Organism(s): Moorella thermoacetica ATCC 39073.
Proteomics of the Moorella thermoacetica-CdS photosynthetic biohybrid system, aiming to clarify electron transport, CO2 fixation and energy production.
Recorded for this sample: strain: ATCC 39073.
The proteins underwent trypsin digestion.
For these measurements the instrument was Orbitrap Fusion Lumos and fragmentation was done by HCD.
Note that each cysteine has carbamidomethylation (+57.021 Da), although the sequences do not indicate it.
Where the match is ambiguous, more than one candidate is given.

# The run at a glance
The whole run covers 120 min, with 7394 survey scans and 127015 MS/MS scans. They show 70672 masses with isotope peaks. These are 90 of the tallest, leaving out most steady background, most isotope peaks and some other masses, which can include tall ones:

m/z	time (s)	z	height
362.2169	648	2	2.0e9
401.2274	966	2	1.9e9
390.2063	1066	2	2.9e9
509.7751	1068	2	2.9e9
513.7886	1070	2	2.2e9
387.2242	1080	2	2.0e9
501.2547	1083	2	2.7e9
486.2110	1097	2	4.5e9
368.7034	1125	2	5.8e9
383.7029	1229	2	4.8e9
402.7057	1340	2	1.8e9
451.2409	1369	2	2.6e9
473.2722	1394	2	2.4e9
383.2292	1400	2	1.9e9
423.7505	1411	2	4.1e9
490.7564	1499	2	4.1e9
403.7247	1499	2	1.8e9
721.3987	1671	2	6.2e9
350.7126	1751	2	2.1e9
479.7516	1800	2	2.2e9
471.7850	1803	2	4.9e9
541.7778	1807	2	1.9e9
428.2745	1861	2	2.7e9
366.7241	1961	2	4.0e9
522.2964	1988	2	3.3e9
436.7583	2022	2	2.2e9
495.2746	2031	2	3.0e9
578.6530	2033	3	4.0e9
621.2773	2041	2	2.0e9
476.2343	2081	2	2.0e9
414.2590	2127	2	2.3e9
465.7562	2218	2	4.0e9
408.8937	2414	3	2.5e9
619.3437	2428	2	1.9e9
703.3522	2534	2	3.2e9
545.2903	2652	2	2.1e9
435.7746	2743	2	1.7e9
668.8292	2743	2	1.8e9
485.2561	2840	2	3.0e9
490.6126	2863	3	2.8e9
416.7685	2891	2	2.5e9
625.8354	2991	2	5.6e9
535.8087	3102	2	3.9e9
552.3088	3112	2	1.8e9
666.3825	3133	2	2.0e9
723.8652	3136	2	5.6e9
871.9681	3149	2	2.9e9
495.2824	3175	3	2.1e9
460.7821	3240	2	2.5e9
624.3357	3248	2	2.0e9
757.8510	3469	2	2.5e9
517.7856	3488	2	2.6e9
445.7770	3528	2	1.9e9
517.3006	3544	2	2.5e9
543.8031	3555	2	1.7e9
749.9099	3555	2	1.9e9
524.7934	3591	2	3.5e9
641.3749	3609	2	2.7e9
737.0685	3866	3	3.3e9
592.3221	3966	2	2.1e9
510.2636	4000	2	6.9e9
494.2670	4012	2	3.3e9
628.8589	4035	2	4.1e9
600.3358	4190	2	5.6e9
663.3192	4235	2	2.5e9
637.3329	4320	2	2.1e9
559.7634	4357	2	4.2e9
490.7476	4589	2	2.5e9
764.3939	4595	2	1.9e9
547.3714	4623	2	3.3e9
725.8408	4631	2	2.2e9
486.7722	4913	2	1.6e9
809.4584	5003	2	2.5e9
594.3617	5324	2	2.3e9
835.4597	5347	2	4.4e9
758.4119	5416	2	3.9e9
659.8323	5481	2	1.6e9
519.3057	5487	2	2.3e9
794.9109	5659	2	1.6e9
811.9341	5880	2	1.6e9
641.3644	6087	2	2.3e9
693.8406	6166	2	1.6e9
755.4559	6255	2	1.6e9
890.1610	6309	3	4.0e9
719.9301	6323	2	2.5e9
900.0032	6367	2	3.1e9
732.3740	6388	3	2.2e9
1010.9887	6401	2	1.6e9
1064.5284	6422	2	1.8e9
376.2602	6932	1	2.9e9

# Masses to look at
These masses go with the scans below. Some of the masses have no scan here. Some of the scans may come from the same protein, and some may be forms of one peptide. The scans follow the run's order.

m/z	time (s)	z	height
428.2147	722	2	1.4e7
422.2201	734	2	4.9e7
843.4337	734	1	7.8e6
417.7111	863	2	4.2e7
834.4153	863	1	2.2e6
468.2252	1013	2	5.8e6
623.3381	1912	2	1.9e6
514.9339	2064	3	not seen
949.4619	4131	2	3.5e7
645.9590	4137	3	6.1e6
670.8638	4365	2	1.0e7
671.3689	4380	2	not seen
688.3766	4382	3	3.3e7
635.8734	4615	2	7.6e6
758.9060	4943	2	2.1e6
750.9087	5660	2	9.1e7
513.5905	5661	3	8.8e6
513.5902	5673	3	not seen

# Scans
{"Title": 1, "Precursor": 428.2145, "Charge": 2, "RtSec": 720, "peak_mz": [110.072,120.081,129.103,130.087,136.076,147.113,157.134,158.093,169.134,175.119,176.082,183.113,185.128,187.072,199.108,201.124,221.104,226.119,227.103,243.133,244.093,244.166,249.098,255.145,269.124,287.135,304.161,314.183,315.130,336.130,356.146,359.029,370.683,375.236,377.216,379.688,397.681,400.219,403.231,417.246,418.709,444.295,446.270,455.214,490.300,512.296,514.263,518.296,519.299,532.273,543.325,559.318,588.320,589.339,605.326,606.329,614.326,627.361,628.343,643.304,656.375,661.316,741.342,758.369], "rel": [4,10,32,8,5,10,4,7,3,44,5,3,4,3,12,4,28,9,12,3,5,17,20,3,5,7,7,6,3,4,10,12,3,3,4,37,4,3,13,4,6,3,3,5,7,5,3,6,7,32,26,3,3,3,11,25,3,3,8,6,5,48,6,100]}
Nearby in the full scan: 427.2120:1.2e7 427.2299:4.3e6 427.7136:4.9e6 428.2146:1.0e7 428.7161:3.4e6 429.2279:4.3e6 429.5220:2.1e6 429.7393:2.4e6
Ions assigned: {"y1": 175.119, "y2": 304.161, "y3": 403.231, "y4": 532.273, "y5": 661.316, "y6": 758.369, "y6++": 379.688, "y1-NH3": 158.093, "y2-NH3": 287.135, "y4-H2O": 514.263, "y5-H2O": 643.304, "y6-NH3": 741.342, "y6-H2O++": 370.683, "internal-PE-CO": 199.108, "internal-PE": 227.103, "internal-PEE": 356.146, "internal-PEEV": 455.214}
Matches:
1) PPEEVER (99%)

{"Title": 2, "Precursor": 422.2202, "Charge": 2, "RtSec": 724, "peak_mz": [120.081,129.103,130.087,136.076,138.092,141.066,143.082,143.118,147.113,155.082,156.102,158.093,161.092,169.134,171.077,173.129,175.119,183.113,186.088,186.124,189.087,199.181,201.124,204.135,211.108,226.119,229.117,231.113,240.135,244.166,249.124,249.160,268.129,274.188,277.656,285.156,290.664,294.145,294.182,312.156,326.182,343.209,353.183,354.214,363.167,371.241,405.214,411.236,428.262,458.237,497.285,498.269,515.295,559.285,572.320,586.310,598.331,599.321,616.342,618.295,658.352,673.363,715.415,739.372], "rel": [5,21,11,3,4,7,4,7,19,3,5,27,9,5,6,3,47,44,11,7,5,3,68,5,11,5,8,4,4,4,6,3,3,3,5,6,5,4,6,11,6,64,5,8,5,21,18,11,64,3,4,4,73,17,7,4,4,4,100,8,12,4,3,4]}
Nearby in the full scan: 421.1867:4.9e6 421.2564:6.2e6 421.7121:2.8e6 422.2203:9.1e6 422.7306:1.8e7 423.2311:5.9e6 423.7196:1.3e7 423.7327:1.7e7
Ions assigned: {"y1": 175.119, "y3": 343.209, "y4": 458.237, "y5": 559.285, "y6": 658.352, "b2": 186.088, "b3": 285.156, "y3-NH3": 326.182, "b3-NH3": 268.129, "a2": 158.093}
Matches:
1) NAVTDPAR (99%)
Likely also present: EVTSGPVR (2+, m/z 422.73): b2 229.117, y2 274.188, y3 371.241, y4 428.262, y5 515.295, y6 616.342, y7 715.415

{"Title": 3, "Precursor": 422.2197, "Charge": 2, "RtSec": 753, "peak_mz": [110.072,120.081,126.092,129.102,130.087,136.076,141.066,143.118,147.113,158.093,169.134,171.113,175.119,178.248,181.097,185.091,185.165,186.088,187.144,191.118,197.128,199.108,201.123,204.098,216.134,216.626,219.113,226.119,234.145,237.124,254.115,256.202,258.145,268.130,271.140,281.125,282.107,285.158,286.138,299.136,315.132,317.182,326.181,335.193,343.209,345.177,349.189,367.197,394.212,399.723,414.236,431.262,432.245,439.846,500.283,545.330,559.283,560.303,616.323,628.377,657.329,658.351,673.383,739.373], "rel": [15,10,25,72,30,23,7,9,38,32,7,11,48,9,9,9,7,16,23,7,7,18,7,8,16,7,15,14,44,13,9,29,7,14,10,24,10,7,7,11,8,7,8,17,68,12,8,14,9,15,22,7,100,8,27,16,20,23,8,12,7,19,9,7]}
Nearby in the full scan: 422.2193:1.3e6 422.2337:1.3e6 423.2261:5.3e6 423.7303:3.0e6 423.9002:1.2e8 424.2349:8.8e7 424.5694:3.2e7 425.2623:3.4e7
Same precursor as scan 2 and at about the same time. Recurring here: that scan's b2, b3, y1, y3, y5 and y6.
Ions assigned: {"y1": 175.119, "y3": 343.209, "y5": 559.283, "y6": 658.351, "b2": 186.088, "b3": 285.158, "y3-NH3": 326.181, "y5-H2O++": 271.140, "b3-NH3": 268.130, "a2": 158.093}
Matches:
1) NAVTDPAR (98%)

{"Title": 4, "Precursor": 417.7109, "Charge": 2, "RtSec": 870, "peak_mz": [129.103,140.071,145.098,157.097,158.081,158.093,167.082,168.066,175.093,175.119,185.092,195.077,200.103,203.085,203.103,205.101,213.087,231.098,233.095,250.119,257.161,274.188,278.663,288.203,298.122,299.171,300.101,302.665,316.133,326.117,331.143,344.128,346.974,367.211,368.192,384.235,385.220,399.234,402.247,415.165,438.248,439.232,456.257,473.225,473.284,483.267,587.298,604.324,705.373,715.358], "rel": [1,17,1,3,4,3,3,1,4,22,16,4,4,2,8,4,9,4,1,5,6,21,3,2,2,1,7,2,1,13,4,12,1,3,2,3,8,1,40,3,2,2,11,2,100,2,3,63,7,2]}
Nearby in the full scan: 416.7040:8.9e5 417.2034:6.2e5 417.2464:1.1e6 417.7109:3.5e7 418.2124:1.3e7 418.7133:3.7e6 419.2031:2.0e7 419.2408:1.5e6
Ions assigned: {"y1": 175.119, "y2": 274.188, "y3": 402.247, "y4": 473.284, "y5": 604.324, "y5++": 302.665, "y6": 705.373, "b2": 231.098, "y1-NH3": 158.093, "y2-NH3": 257.161, "y3-H2O": 384.235, "y3-NH3": 385.220, "y4-NH3": 456.257, "y5-NH3": 587.298, "b2-H2O": 213.087, "b3-H2O": 344.128, "b4-H2O": 415.165, "a2": 203.103, "internal-AQ": 200.103, "internal-MA": 203.085, "internal-TM-CO": 205.101, "internal-TM": 233.095, "internal-AQV": 299.171, "internal-MAQ": 331.143}
Matches:
1) ETMAQVR (99%)

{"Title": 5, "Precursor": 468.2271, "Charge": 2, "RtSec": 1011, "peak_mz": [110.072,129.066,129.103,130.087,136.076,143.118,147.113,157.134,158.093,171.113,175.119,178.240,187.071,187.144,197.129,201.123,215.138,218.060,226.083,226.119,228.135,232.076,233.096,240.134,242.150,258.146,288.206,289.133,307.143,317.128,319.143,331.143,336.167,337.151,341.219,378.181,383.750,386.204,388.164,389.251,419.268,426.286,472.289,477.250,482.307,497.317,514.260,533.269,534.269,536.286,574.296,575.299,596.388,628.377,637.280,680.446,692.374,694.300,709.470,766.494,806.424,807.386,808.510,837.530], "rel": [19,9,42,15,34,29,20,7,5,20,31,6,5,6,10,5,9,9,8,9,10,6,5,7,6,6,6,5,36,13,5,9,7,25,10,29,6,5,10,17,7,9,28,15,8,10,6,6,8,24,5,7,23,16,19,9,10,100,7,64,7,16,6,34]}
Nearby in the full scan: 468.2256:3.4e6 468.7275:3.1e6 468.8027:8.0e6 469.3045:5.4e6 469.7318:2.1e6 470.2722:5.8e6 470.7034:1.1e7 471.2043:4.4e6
Ions assigned: {"y1": 147.113, "y2": 307.143, "y3": 378.181, "y4": 477.250, "y5": 637.280, "y5++": 319.143, "y6": 694.300, "y7": 807.386, "b2": 129.066, "b3": 242.150, "y1-H2O": 129.103, "y1-NH3": 130.087, "y2-H2O": 289.133, "internal-GCV": 317.128, "internal-IGC": 331.143, "internal-GCVA": 388.164}
Matches:
1) GAIGCVACK (99%)
Likely also present: VAGLVRPPK (2+, m/z 468.80): b2 171.113, b3 228.135, b4 341.219, y4 497.317, b6 596.388, y6 709.470, y7 766.494, y8 837.530

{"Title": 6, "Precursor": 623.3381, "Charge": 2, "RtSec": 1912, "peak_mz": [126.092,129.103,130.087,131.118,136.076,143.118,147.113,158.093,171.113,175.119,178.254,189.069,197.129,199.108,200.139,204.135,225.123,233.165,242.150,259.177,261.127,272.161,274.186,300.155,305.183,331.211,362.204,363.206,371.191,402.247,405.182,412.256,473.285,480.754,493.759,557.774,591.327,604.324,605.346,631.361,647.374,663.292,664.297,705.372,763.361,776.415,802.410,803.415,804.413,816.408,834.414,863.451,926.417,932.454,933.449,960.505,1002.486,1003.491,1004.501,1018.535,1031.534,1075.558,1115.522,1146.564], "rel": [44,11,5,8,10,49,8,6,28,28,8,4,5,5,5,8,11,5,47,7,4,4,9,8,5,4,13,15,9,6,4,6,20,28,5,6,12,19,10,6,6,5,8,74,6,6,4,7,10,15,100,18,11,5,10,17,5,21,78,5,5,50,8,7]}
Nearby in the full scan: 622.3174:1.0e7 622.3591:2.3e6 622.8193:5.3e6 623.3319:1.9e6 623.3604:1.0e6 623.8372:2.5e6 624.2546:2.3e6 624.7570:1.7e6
Against scan 4, this peptide measures about 411.25 Da heavier. The peaks in common include that scan's y1, y2, y3, y4, y5 and y6.
Ions assigned: {"y1": 175.119, "y2": 274.186, "y3": 402.247, "y4": 473.285, "y5": 604.324, "y6": 705.372, "y7": 834.414, "y9": 1075.558, "b2": 171.113, "b3": 242.150, "b4": 412.256, "y1-NH3": 158.093, "y7-H2O": 816.408, "y8-H2O++": 493.759, "a2": 143.118, "internal-K[Acetyl]E-CO": 272.161, "internal-K[Acetyl]E": 300.155, "internal-AK[Acetyl]E": 371.191, "immonium K(ac)-NH3": 126.092}
Matches:
1) AVAK[Acetyl]ETMAQVR (90%)

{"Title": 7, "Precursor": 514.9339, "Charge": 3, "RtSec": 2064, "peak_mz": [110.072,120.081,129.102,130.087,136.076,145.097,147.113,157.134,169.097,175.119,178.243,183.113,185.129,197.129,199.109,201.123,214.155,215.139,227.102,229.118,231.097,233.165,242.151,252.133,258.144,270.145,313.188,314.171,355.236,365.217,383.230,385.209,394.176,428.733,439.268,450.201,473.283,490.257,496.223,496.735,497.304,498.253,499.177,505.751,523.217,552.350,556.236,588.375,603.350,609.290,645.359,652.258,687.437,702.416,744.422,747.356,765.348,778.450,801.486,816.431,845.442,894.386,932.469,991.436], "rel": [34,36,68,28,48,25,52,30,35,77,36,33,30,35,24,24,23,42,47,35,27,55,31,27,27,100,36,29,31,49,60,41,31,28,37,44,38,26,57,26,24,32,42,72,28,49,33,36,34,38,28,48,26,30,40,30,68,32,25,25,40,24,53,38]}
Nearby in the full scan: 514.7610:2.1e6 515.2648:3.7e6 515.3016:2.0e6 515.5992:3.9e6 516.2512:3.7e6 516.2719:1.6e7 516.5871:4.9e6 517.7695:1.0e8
Ions assigned: {"y1": 147.113, "y3": 394.176, "y4": 523.217, "y5": 652.258, "y6": 765.348, "y7": 894.386, "y8": 991.436, "y8++": 496.223, "b4": 439.268, "b5": 552.350, "b7": 778.450, "y1-H2O": 129.102, "y1-NH3": 130.087}
Matches:
1) NKPVIPEIEESCK (99%)

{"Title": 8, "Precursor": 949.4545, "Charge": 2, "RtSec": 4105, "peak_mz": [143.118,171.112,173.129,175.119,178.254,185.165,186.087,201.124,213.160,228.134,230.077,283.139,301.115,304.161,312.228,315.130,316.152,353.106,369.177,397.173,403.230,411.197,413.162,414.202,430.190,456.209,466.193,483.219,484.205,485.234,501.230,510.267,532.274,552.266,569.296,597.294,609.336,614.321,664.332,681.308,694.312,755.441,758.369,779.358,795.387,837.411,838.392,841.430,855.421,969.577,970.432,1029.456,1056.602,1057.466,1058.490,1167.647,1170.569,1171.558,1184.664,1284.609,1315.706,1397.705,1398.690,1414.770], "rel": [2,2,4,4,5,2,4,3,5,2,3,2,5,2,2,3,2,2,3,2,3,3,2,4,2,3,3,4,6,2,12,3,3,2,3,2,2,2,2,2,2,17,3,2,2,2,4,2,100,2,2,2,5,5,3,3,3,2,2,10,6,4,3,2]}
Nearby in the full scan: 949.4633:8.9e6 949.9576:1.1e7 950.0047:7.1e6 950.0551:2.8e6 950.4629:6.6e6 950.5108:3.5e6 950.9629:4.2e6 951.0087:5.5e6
Relative to scan 1, the neutral mass is about 1042.48 Da heavier. Recurring here: that scan's y1, y2, y3, y4 and y6.
Ions assigned: {"y1": 175.119, "y2": 304.161, "y3": 403.230, "y4": 532.274, "y6": 758.369, "y7": 855.421, "y9": 1057.466, "y10": 1170.569, "y11": 1284.609, "y12": 1397.705, "b2": 201.124, "b3": 316.152, "b4": 430.190, "b5": 501.230, "b6": 614.321, "b8": 841.430, "y7-H2O": 837.411, "y7-NH3": 838.392, "b4-NH3": 413.162, "b5-H2O": 483.219, "b5-NH3": 484.205, "b6-NH3": 597.294, "a2": 173.129, "internal-NA": 186.087, "internal-DN": 230.077, "internal-DNA": 301.115, "internal-SDPP": 397.173, "internal-LDNA": 414.202, "internal-PPEEV": 552.266, "internal-PPEEVE": 681.308}
Matches:
1) SLDNAINLSDPPEEVER (90%)
Likely also present: AVGQEVMQSLTPGQQVVK (2+, m/z 950.01): b2 171.112, b3 228.134, b5 485.234, y7 755.441, y9 969.577, y10 1056.602, y11 1184.664, y12 1315.706, y13 1414.770

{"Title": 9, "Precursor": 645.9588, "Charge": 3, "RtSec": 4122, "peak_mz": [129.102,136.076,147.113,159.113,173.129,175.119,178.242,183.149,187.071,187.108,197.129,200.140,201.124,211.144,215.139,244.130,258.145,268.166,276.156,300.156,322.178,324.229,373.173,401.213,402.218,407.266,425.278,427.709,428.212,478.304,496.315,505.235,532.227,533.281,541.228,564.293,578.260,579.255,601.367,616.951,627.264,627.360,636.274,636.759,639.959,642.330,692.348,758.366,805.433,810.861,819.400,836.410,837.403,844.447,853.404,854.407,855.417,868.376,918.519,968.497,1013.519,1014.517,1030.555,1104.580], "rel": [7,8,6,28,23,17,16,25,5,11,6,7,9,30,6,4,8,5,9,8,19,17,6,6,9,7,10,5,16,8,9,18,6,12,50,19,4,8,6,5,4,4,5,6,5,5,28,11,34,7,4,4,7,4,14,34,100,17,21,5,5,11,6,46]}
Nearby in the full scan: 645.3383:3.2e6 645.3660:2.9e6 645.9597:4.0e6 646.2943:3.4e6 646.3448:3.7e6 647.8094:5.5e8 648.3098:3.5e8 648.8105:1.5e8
Ions assigned: {"y1": 175.119, "y6": 758.366, "y7": 855.417, "y7++": 428.212, "y14++": 810.861, "y15++": 868.376, "y15+++": 579.255, "y16+++": 616.951, "b2": 201.124, "y7-H2O": 837.403, "a2": 173.129, "precursor-H2O+++": 639.959}
Matches:
1) SLDNAINLSDPPEEVER plus a calcium ion in place of two protons (+37.947 Da), site not determined (40%)

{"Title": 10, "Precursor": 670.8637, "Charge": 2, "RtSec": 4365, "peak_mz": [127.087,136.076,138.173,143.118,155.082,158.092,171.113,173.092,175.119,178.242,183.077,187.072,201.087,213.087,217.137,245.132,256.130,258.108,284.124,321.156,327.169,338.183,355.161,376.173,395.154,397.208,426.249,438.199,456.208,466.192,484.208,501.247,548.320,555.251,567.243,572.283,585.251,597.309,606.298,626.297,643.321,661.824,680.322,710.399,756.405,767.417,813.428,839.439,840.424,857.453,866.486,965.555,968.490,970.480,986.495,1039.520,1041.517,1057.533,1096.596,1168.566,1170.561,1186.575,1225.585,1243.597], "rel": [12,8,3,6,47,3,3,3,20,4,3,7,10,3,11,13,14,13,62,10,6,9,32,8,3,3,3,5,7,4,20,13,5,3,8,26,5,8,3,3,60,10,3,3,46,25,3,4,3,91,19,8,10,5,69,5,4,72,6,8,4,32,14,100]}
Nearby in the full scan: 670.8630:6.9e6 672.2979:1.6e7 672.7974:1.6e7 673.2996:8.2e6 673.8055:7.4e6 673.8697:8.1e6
Ions assigned: {"y1": 175.119, "y4": 426.249, "y6": 597.309, "y7": 710.399, "y8": 767.417, "y9": 866.486, "y10": 965.555, "y11": 1096.596, "b2": 245.132, "b3": 376.173, "y1-NH3": 158.092, "a2": 217.137}
Matches:
1) MLMVVGLGNPGPR (90%)

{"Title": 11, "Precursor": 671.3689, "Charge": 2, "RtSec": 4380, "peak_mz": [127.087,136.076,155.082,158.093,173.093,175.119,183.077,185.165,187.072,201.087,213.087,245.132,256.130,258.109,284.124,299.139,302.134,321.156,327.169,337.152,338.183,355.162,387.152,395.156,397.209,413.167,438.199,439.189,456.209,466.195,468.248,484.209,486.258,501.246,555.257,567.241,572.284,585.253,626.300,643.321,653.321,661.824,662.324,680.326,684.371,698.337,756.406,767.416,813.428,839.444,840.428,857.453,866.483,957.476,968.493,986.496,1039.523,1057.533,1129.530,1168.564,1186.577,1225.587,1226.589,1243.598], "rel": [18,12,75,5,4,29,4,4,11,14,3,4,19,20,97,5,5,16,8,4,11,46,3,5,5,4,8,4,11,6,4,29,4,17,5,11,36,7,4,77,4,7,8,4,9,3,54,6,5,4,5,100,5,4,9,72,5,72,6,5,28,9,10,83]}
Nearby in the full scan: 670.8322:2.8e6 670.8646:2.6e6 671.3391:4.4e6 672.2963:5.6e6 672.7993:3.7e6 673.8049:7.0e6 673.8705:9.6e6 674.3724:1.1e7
Ions assigned: {"y1": 175.119, "y8": 767.416, "y9": 866.483, "b2": 245.132, "y1-NH3": 158.093}
Matches:
1) MLMVVGLGNPGPR via the M+1 peak (30%)

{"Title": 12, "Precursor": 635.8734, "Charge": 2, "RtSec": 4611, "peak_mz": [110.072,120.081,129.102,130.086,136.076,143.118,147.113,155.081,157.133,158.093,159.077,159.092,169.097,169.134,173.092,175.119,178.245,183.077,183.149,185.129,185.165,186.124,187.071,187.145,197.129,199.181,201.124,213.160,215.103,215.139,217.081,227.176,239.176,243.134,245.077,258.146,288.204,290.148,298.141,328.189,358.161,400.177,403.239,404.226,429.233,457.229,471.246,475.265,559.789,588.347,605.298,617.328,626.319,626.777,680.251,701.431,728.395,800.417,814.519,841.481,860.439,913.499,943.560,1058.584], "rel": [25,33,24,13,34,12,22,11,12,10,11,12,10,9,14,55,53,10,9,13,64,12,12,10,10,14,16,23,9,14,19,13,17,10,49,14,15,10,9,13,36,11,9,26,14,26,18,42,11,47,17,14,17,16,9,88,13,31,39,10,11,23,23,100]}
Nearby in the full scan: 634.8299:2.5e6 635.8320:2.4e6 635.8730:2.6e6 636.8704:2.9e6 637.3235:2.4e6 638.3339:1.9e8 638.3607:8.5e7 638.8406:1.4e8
Ions assigned: {"y1": 175.119, "y4": 404.226, "y5": 475.265, "y6": 588.347, "y7": 701.431, "y8": 814.519, "y9": 943.560, "y10": 1058.584, "b2": 213.160, "b3": 328.189, "b4": 457.229, "y1-NH3": 158.093, "a2": 185.165, "a4": 429.233, "internal-DEI": 358.161, "internal-DEIL": 471.246}
Matches:
1) LVDEILLAGTAR (99%)

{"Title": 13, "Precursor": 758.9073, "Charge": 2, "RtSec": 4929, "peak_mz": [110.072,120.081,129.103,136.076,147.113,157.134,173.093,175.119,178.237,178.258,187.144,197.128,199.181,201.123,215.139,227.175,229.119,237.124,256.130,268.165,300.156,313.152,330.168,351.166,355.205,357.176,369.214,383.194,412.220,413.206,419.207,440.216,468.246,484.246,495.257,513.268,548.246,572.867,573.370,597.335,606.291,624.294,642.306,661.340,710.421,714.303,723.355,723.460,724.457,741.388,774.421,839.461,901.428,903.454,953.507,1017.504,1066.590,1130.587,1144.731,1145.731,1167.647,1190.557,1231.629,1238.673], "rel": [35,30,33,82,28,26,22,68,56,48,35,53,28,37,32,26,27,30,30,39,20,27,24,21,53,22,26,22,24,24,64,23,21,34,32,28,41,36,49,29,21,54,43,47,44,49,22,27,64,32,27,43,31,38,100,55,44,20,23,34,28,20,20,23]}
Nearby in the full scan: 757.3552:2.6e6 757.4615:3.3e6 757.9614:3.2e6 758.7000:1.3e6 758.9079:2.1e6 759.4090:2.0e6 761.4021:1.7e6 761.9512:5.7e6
Ions assigned: {"y1": 175.119, "y3": 419.207, "y4": 548.246, "y5": 661.340, "y6": 774.421, "y7": 903.454, "y8": 1017.504, "y9": 1130.587, "y10": 1231.629, "b2": 215.139, "y6-CH4SO": 710.421, "y8-CH4SO": 953.507, "y9-CH4SO": 1066.590, "y11-CH4SO": 1238.673, "b2-H2O": 197.128, "b3-H2O": 268.165, "b4-H2O": 369.214, "b6-NH3": 597.335, "b8-NH3": 839.461, "a2": 187.144, "internal-LNE": 357.176}
Matches:
1) LTATLNELLEPM[Oxidation]R (99%)

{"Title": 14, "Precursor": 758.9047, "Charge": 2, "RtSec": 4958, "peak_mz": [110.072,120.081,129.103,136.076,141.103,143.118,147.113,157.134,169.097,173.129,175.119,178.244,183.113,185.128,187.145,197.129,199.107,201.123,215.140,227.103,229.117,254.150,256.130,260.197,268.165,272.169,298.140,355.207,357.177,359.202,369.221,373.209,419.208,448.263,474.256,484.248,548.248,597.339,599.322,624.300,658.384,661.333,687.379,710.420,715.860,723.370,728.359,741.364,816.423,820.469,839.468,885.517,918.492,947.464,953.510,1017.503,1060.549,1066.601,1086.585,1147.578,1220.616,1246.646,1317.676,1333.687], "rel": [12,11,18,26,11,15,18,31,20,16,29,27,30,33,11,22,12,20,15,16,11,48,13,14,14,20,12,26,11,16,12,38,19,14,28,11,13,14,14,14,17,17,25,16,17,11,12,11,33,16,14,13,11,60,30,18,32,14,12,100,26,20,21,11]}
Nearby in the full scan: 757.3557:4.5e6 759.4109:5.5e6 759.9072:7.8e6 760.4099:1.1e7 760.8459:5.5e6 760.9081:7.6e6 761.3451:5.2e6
Same precursor as scan 13 and at about the same time. Recurring here: scan 13's b2, y1, y3, y4, y5 and y8.
Ions assigned: {"y1": 175.119, "y3": 419.208, "y4": 548.248, "y5": 661.333, "y8": 1017.503, "b2": 215.140, "y3-CH4SO": 355.207, "y4-CH4SO": 484.248, "y5-CH4SO": 597.339, "y6-CH4SO": 710.420, "y7-CH4SO": 839.468, "y8-CH4SO": 953.510, "b2-H2O": 197.129, "b3-H2O": 268.165, "a2": 187.145}
Matches:
1) LTATLNELLEPM[Oxidation]R (90%)
Likely also present: VTAVSLMESQLSPR (2+, m/z 759.40): b2 201.123, y3 359.202, y6 687.379, y7 816.423, y8 947.464, y9 1060.549, y10 1147.578, y11 1246.646, y12 1317.676

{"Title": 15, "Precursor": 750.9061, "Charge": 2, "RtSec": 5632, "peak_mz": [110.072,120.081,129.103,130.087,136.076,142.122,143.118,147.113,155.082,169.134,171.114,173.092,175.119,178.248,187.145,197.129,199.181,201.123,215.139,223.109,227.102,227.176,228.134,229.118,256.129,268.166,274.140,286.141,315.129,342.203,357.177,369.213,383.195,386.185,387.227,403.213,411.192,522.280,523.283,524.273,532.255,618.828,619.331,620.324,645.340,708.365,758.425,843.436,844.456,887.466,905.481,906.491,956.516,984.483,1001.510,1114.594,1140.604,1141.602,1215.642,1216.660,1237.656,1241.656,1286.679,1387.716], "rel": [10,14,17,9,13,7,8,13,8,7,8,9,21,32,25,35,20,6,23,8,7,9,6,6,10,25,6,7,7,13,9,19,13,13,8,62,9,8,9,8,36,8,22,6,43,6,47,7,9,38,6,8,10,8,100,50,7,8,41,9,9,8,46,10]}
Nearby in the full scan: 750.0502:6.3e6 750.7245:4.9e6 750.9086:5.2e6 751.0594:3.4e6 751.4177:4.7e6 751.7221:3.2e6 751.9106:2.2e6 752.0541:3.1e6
Against scan 14, this peptide measures about 16.00 Da lighter. Recurring here: scan 14's b2 and y1. Moved by the same mass: that scan's y3 to 403.213, y4 to 532.255, y5 to 645.340, y8 to 1001.510.
Ions assigned: {"y1": 175.119, "y3": 403.213, "y4": 532.255, "y5": 645.340, "y6": 758.425, "y7": 887.466, "y8": 1001.510, "y9": 1114.594, "y10": 1215.642, "y11": 1286.679, "y12": 1387.716, "b2": 215.139, "b4": 387.227, "y3-NH3": 386.185, "y8-NH3": 984.483, "b2-H2O": 197.129, "b3-H2O": 268.166, "b4-H2O": 369.213, "a2": 187.145, "internal-TA-H2O": 155.082, "internal-TA": 173.092, "internal-LL-CO": 199.181, "internal-EP": 227.102, "internal-LL": 227.176, "internal-LN": 228.134, "internal-TAT-H2O": 256.129, "internal-TAT": 274.140, "internal-LNE": 357.177}
Matches:
1) LTATLNELLEPMR (99%)

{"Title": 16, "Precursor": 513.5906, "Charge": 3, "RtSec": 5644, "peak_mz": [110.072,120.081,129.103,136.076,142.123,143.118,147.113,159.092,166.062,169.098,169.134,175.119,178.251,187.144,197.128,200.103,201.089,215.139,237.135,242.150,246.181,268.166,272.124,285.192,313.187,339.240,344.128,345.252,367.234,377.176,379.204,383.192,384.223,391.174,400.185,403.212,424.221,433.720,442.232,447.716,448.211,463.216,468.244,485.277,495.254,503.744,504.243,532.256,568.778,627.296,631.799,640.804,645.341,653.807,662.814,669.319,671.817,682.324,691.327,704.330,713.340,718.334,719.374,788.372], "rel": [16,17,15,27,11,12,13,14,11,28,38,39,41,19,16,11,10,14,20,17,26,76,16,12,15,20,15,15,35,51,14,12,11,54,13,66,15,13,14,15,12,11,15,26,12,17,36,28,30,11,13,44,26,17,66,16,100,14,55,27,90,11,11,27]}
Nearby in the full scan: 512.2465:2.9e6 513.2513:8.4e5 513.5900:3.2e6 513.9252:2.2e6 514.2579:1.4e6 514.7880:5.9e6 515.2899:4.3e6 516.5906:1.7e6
Against scan 15, this peptide measures about 37.95 Da heavier. The peaks in common include that scan's b2, y1, y3, y4 and y5.
Ions assigned: {"y1": 175.119, "y3": 403.212, "y4": 532.256, "y5": 645.341, "y10++": 627.296, "y11++": 662.814, "y12++": 713.340, "b2": 215.139, "y11-H2O++": 653.807, "y12-H2O++": 704.330, "b2-H2O": 197.128, "b3-H2O": 268.166, "a2": 187.144}
Matches:
1) LTATLNELLEPMR, carrying a calcium ion in place of two protons (+37.947 Da) at an undetermined site (90%)

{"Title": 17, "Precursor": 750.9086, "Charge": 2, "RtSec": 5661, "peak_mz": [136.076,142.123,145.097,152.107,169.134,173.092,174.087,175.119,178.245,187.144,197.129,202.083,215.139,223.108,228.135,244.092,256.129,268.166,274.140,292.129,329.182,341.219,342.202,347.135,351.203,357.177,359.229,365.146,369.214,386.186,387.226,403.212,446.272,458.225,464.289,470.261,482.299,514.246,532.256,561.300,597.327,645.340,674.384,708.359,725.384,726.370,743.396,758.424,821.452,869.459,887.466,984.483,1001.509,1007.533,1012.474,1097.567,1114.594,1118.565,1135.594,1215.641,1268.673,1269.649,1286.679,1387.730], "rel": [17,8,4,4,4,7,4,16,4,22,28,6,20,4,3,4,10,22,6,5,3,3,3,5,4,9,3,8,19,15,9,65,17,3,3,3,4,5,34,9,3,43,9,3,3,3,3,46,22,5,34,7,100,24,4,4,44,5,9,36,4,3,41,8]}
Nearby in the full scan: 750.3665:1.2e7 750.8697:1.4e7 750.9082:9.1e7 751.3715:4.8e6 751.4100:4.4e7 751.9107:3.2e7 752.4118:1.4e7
The same precursor as scan 15 and at about the same time. The peaks in common include that scan's y5, y6, y7, y8, y9, y10, y11 and y12.
Ions assigned: {"y1": 175.119, "y3": 403.212, "y4": 532.256, "y5": 645.340, "y6": 758.424, "y7": 887.466, "y8": 1001.509, "y9": 1114.594, "y10": 1215.641, "y11": 1286.679, "y12": 1387.730, "b2": 215.139, "b4": 387.226, "b7": 743.396, "y3-NH3": 386.186, "y4-H2O": 514.246, "y7-H2O": 869.459, "y8-NH3": 984.483, "y9-NH3": 1097.567, "y11-H2O": 1268.673, "y11-NH3": 1269.649, "b2-H2O": 197.129, "b3-H2O": 268.166, "b4-H2O": 369.214, "b5-H2O": 482.299, "b6-NH3": 597.327, "b7-H2O": 725.384, "b7-NH3": 726.370, "a2": 187.144, "a4": 359.229, "internal-TA-CO": 145.097, "internal-TA": 173.092, "internal-LN": 228.135, "internal-NE": 244.092, "internal-TAT-H2O": 256.129, "internal-TAT": 274.140, "internal-TLN": 329.182, "internal-LNE": 357.177, "internal-TLNE": 458.225, "internal-LNEL": 470.261}
Matches:
1) LTATLNELLEPMR (99%)
Likely also present: NSYQWFIDTGLR (2+, m/z 750.37): b2 202.083, b3 365.146, y4 446.272, y5 561.300, y6 674.384, y7 821.452, y8 1007.533, y9 1135.594

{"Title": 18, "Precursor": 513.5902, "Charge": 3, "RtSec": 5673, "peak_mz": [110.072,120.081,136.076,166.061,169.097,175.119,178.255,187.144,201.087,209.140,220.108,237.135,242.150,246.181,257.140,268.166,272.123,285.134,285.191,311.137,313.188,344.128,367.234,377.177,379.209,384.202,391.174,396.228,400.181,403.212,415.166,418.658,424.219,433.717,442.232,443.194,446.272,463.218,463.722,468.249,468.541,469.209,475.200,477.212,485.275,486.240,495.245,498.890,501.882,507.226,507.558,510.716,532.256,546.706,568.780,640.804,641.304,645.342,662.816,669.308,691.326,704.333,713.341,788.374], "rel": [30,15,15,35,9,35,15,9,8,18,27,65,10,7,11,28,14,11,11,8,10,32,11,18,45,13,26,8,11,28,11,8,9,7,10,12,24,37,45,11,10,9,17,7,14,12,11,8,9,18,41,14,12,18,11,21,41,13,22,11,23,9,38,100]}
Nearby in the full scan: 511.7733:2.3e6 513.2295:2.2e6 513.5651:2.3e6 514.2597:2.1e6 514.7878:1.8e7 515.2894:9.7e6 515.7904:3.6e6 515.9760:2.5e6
Same precursor as scan 16 and at about the same time. Recurring here: that scan's y1, y3, y4, y5, y11++ and y12++.
Ions assigned: {"y1": 175.119, "y3": 403.212, "y4": 532.256, "y5": 645.342, "y11++": 662.816, "y12++": 713.341, "y12-H2O++": 704.333, "b3-H2O": 268.166, "a2": 187.144}
Matches:
1) LTATLNELLEPMR with a calcium ion in place of two protons (+37.947 Da); the site is not settled (90%)

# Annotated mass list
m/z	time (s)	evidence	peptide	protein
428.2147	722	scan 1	PPEEVER	trpS
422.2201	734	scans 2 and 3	NAVTDPAR	trpS
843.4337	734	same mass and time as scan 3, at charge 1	NAVTDPAR	trpS
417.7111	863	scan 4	ETMAQVR	trpS
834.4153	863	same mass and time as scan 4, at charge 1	ETMAQVR	trpS
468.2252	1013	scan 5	GAIGCVACK	trpS
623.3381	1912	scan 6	AVAK[Acetyl]ETMAQVR	trpS
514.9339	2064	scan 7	NKPVIPEIEESCK	trpS
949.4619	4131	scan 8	SLDNAINLSDPPEEVER	trpS
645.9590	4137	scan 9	SLDNAINLSDPPEEVER + a calcium ion in place of two protons (+37.947 Da) (site open) (only a guess)	trpS, if the peptide is right
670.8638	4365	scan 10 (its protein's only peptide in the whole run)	MLMVVGLGNPGPR	pth (rests on one peptide)
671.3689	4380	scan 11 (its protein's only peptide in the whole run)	MLMVVGLGNPGPR via the M+1 peak (only a guess)	pth, if the peptide is right (rests on one peptide)
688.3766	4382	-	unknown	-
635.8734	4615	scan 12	LVDEILLAGTAR	trpS
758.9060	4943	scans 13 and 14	LTATLNELLEPM[Oxidation]R	trpS
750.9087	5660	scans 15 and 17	LTATLNELLEPMR	trpS
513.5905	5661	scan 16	LTATLNELLEPMR + a calcium ion in place of two protons (+37.947 Da) (site open)	trpS
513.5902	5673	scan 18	LTATLNELLEPMR and a calcium ion in place of two protons (+37.947 Da), position not fixed by the fragments	trpS

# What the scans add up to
- Scans 1, 2, 3, 4, 5, 6, 7, 8, 12, 13, 14, 15, 16, 17 and 18: 9 peptides of Tryptophan--tRNA ligase (trpS, Q2RH70). These scans cover residues 205-221, 225-232, 254-266, 268-276, 279-291, 303-314 and 317-327 of its 337 residues. Scan 9 may belong here too.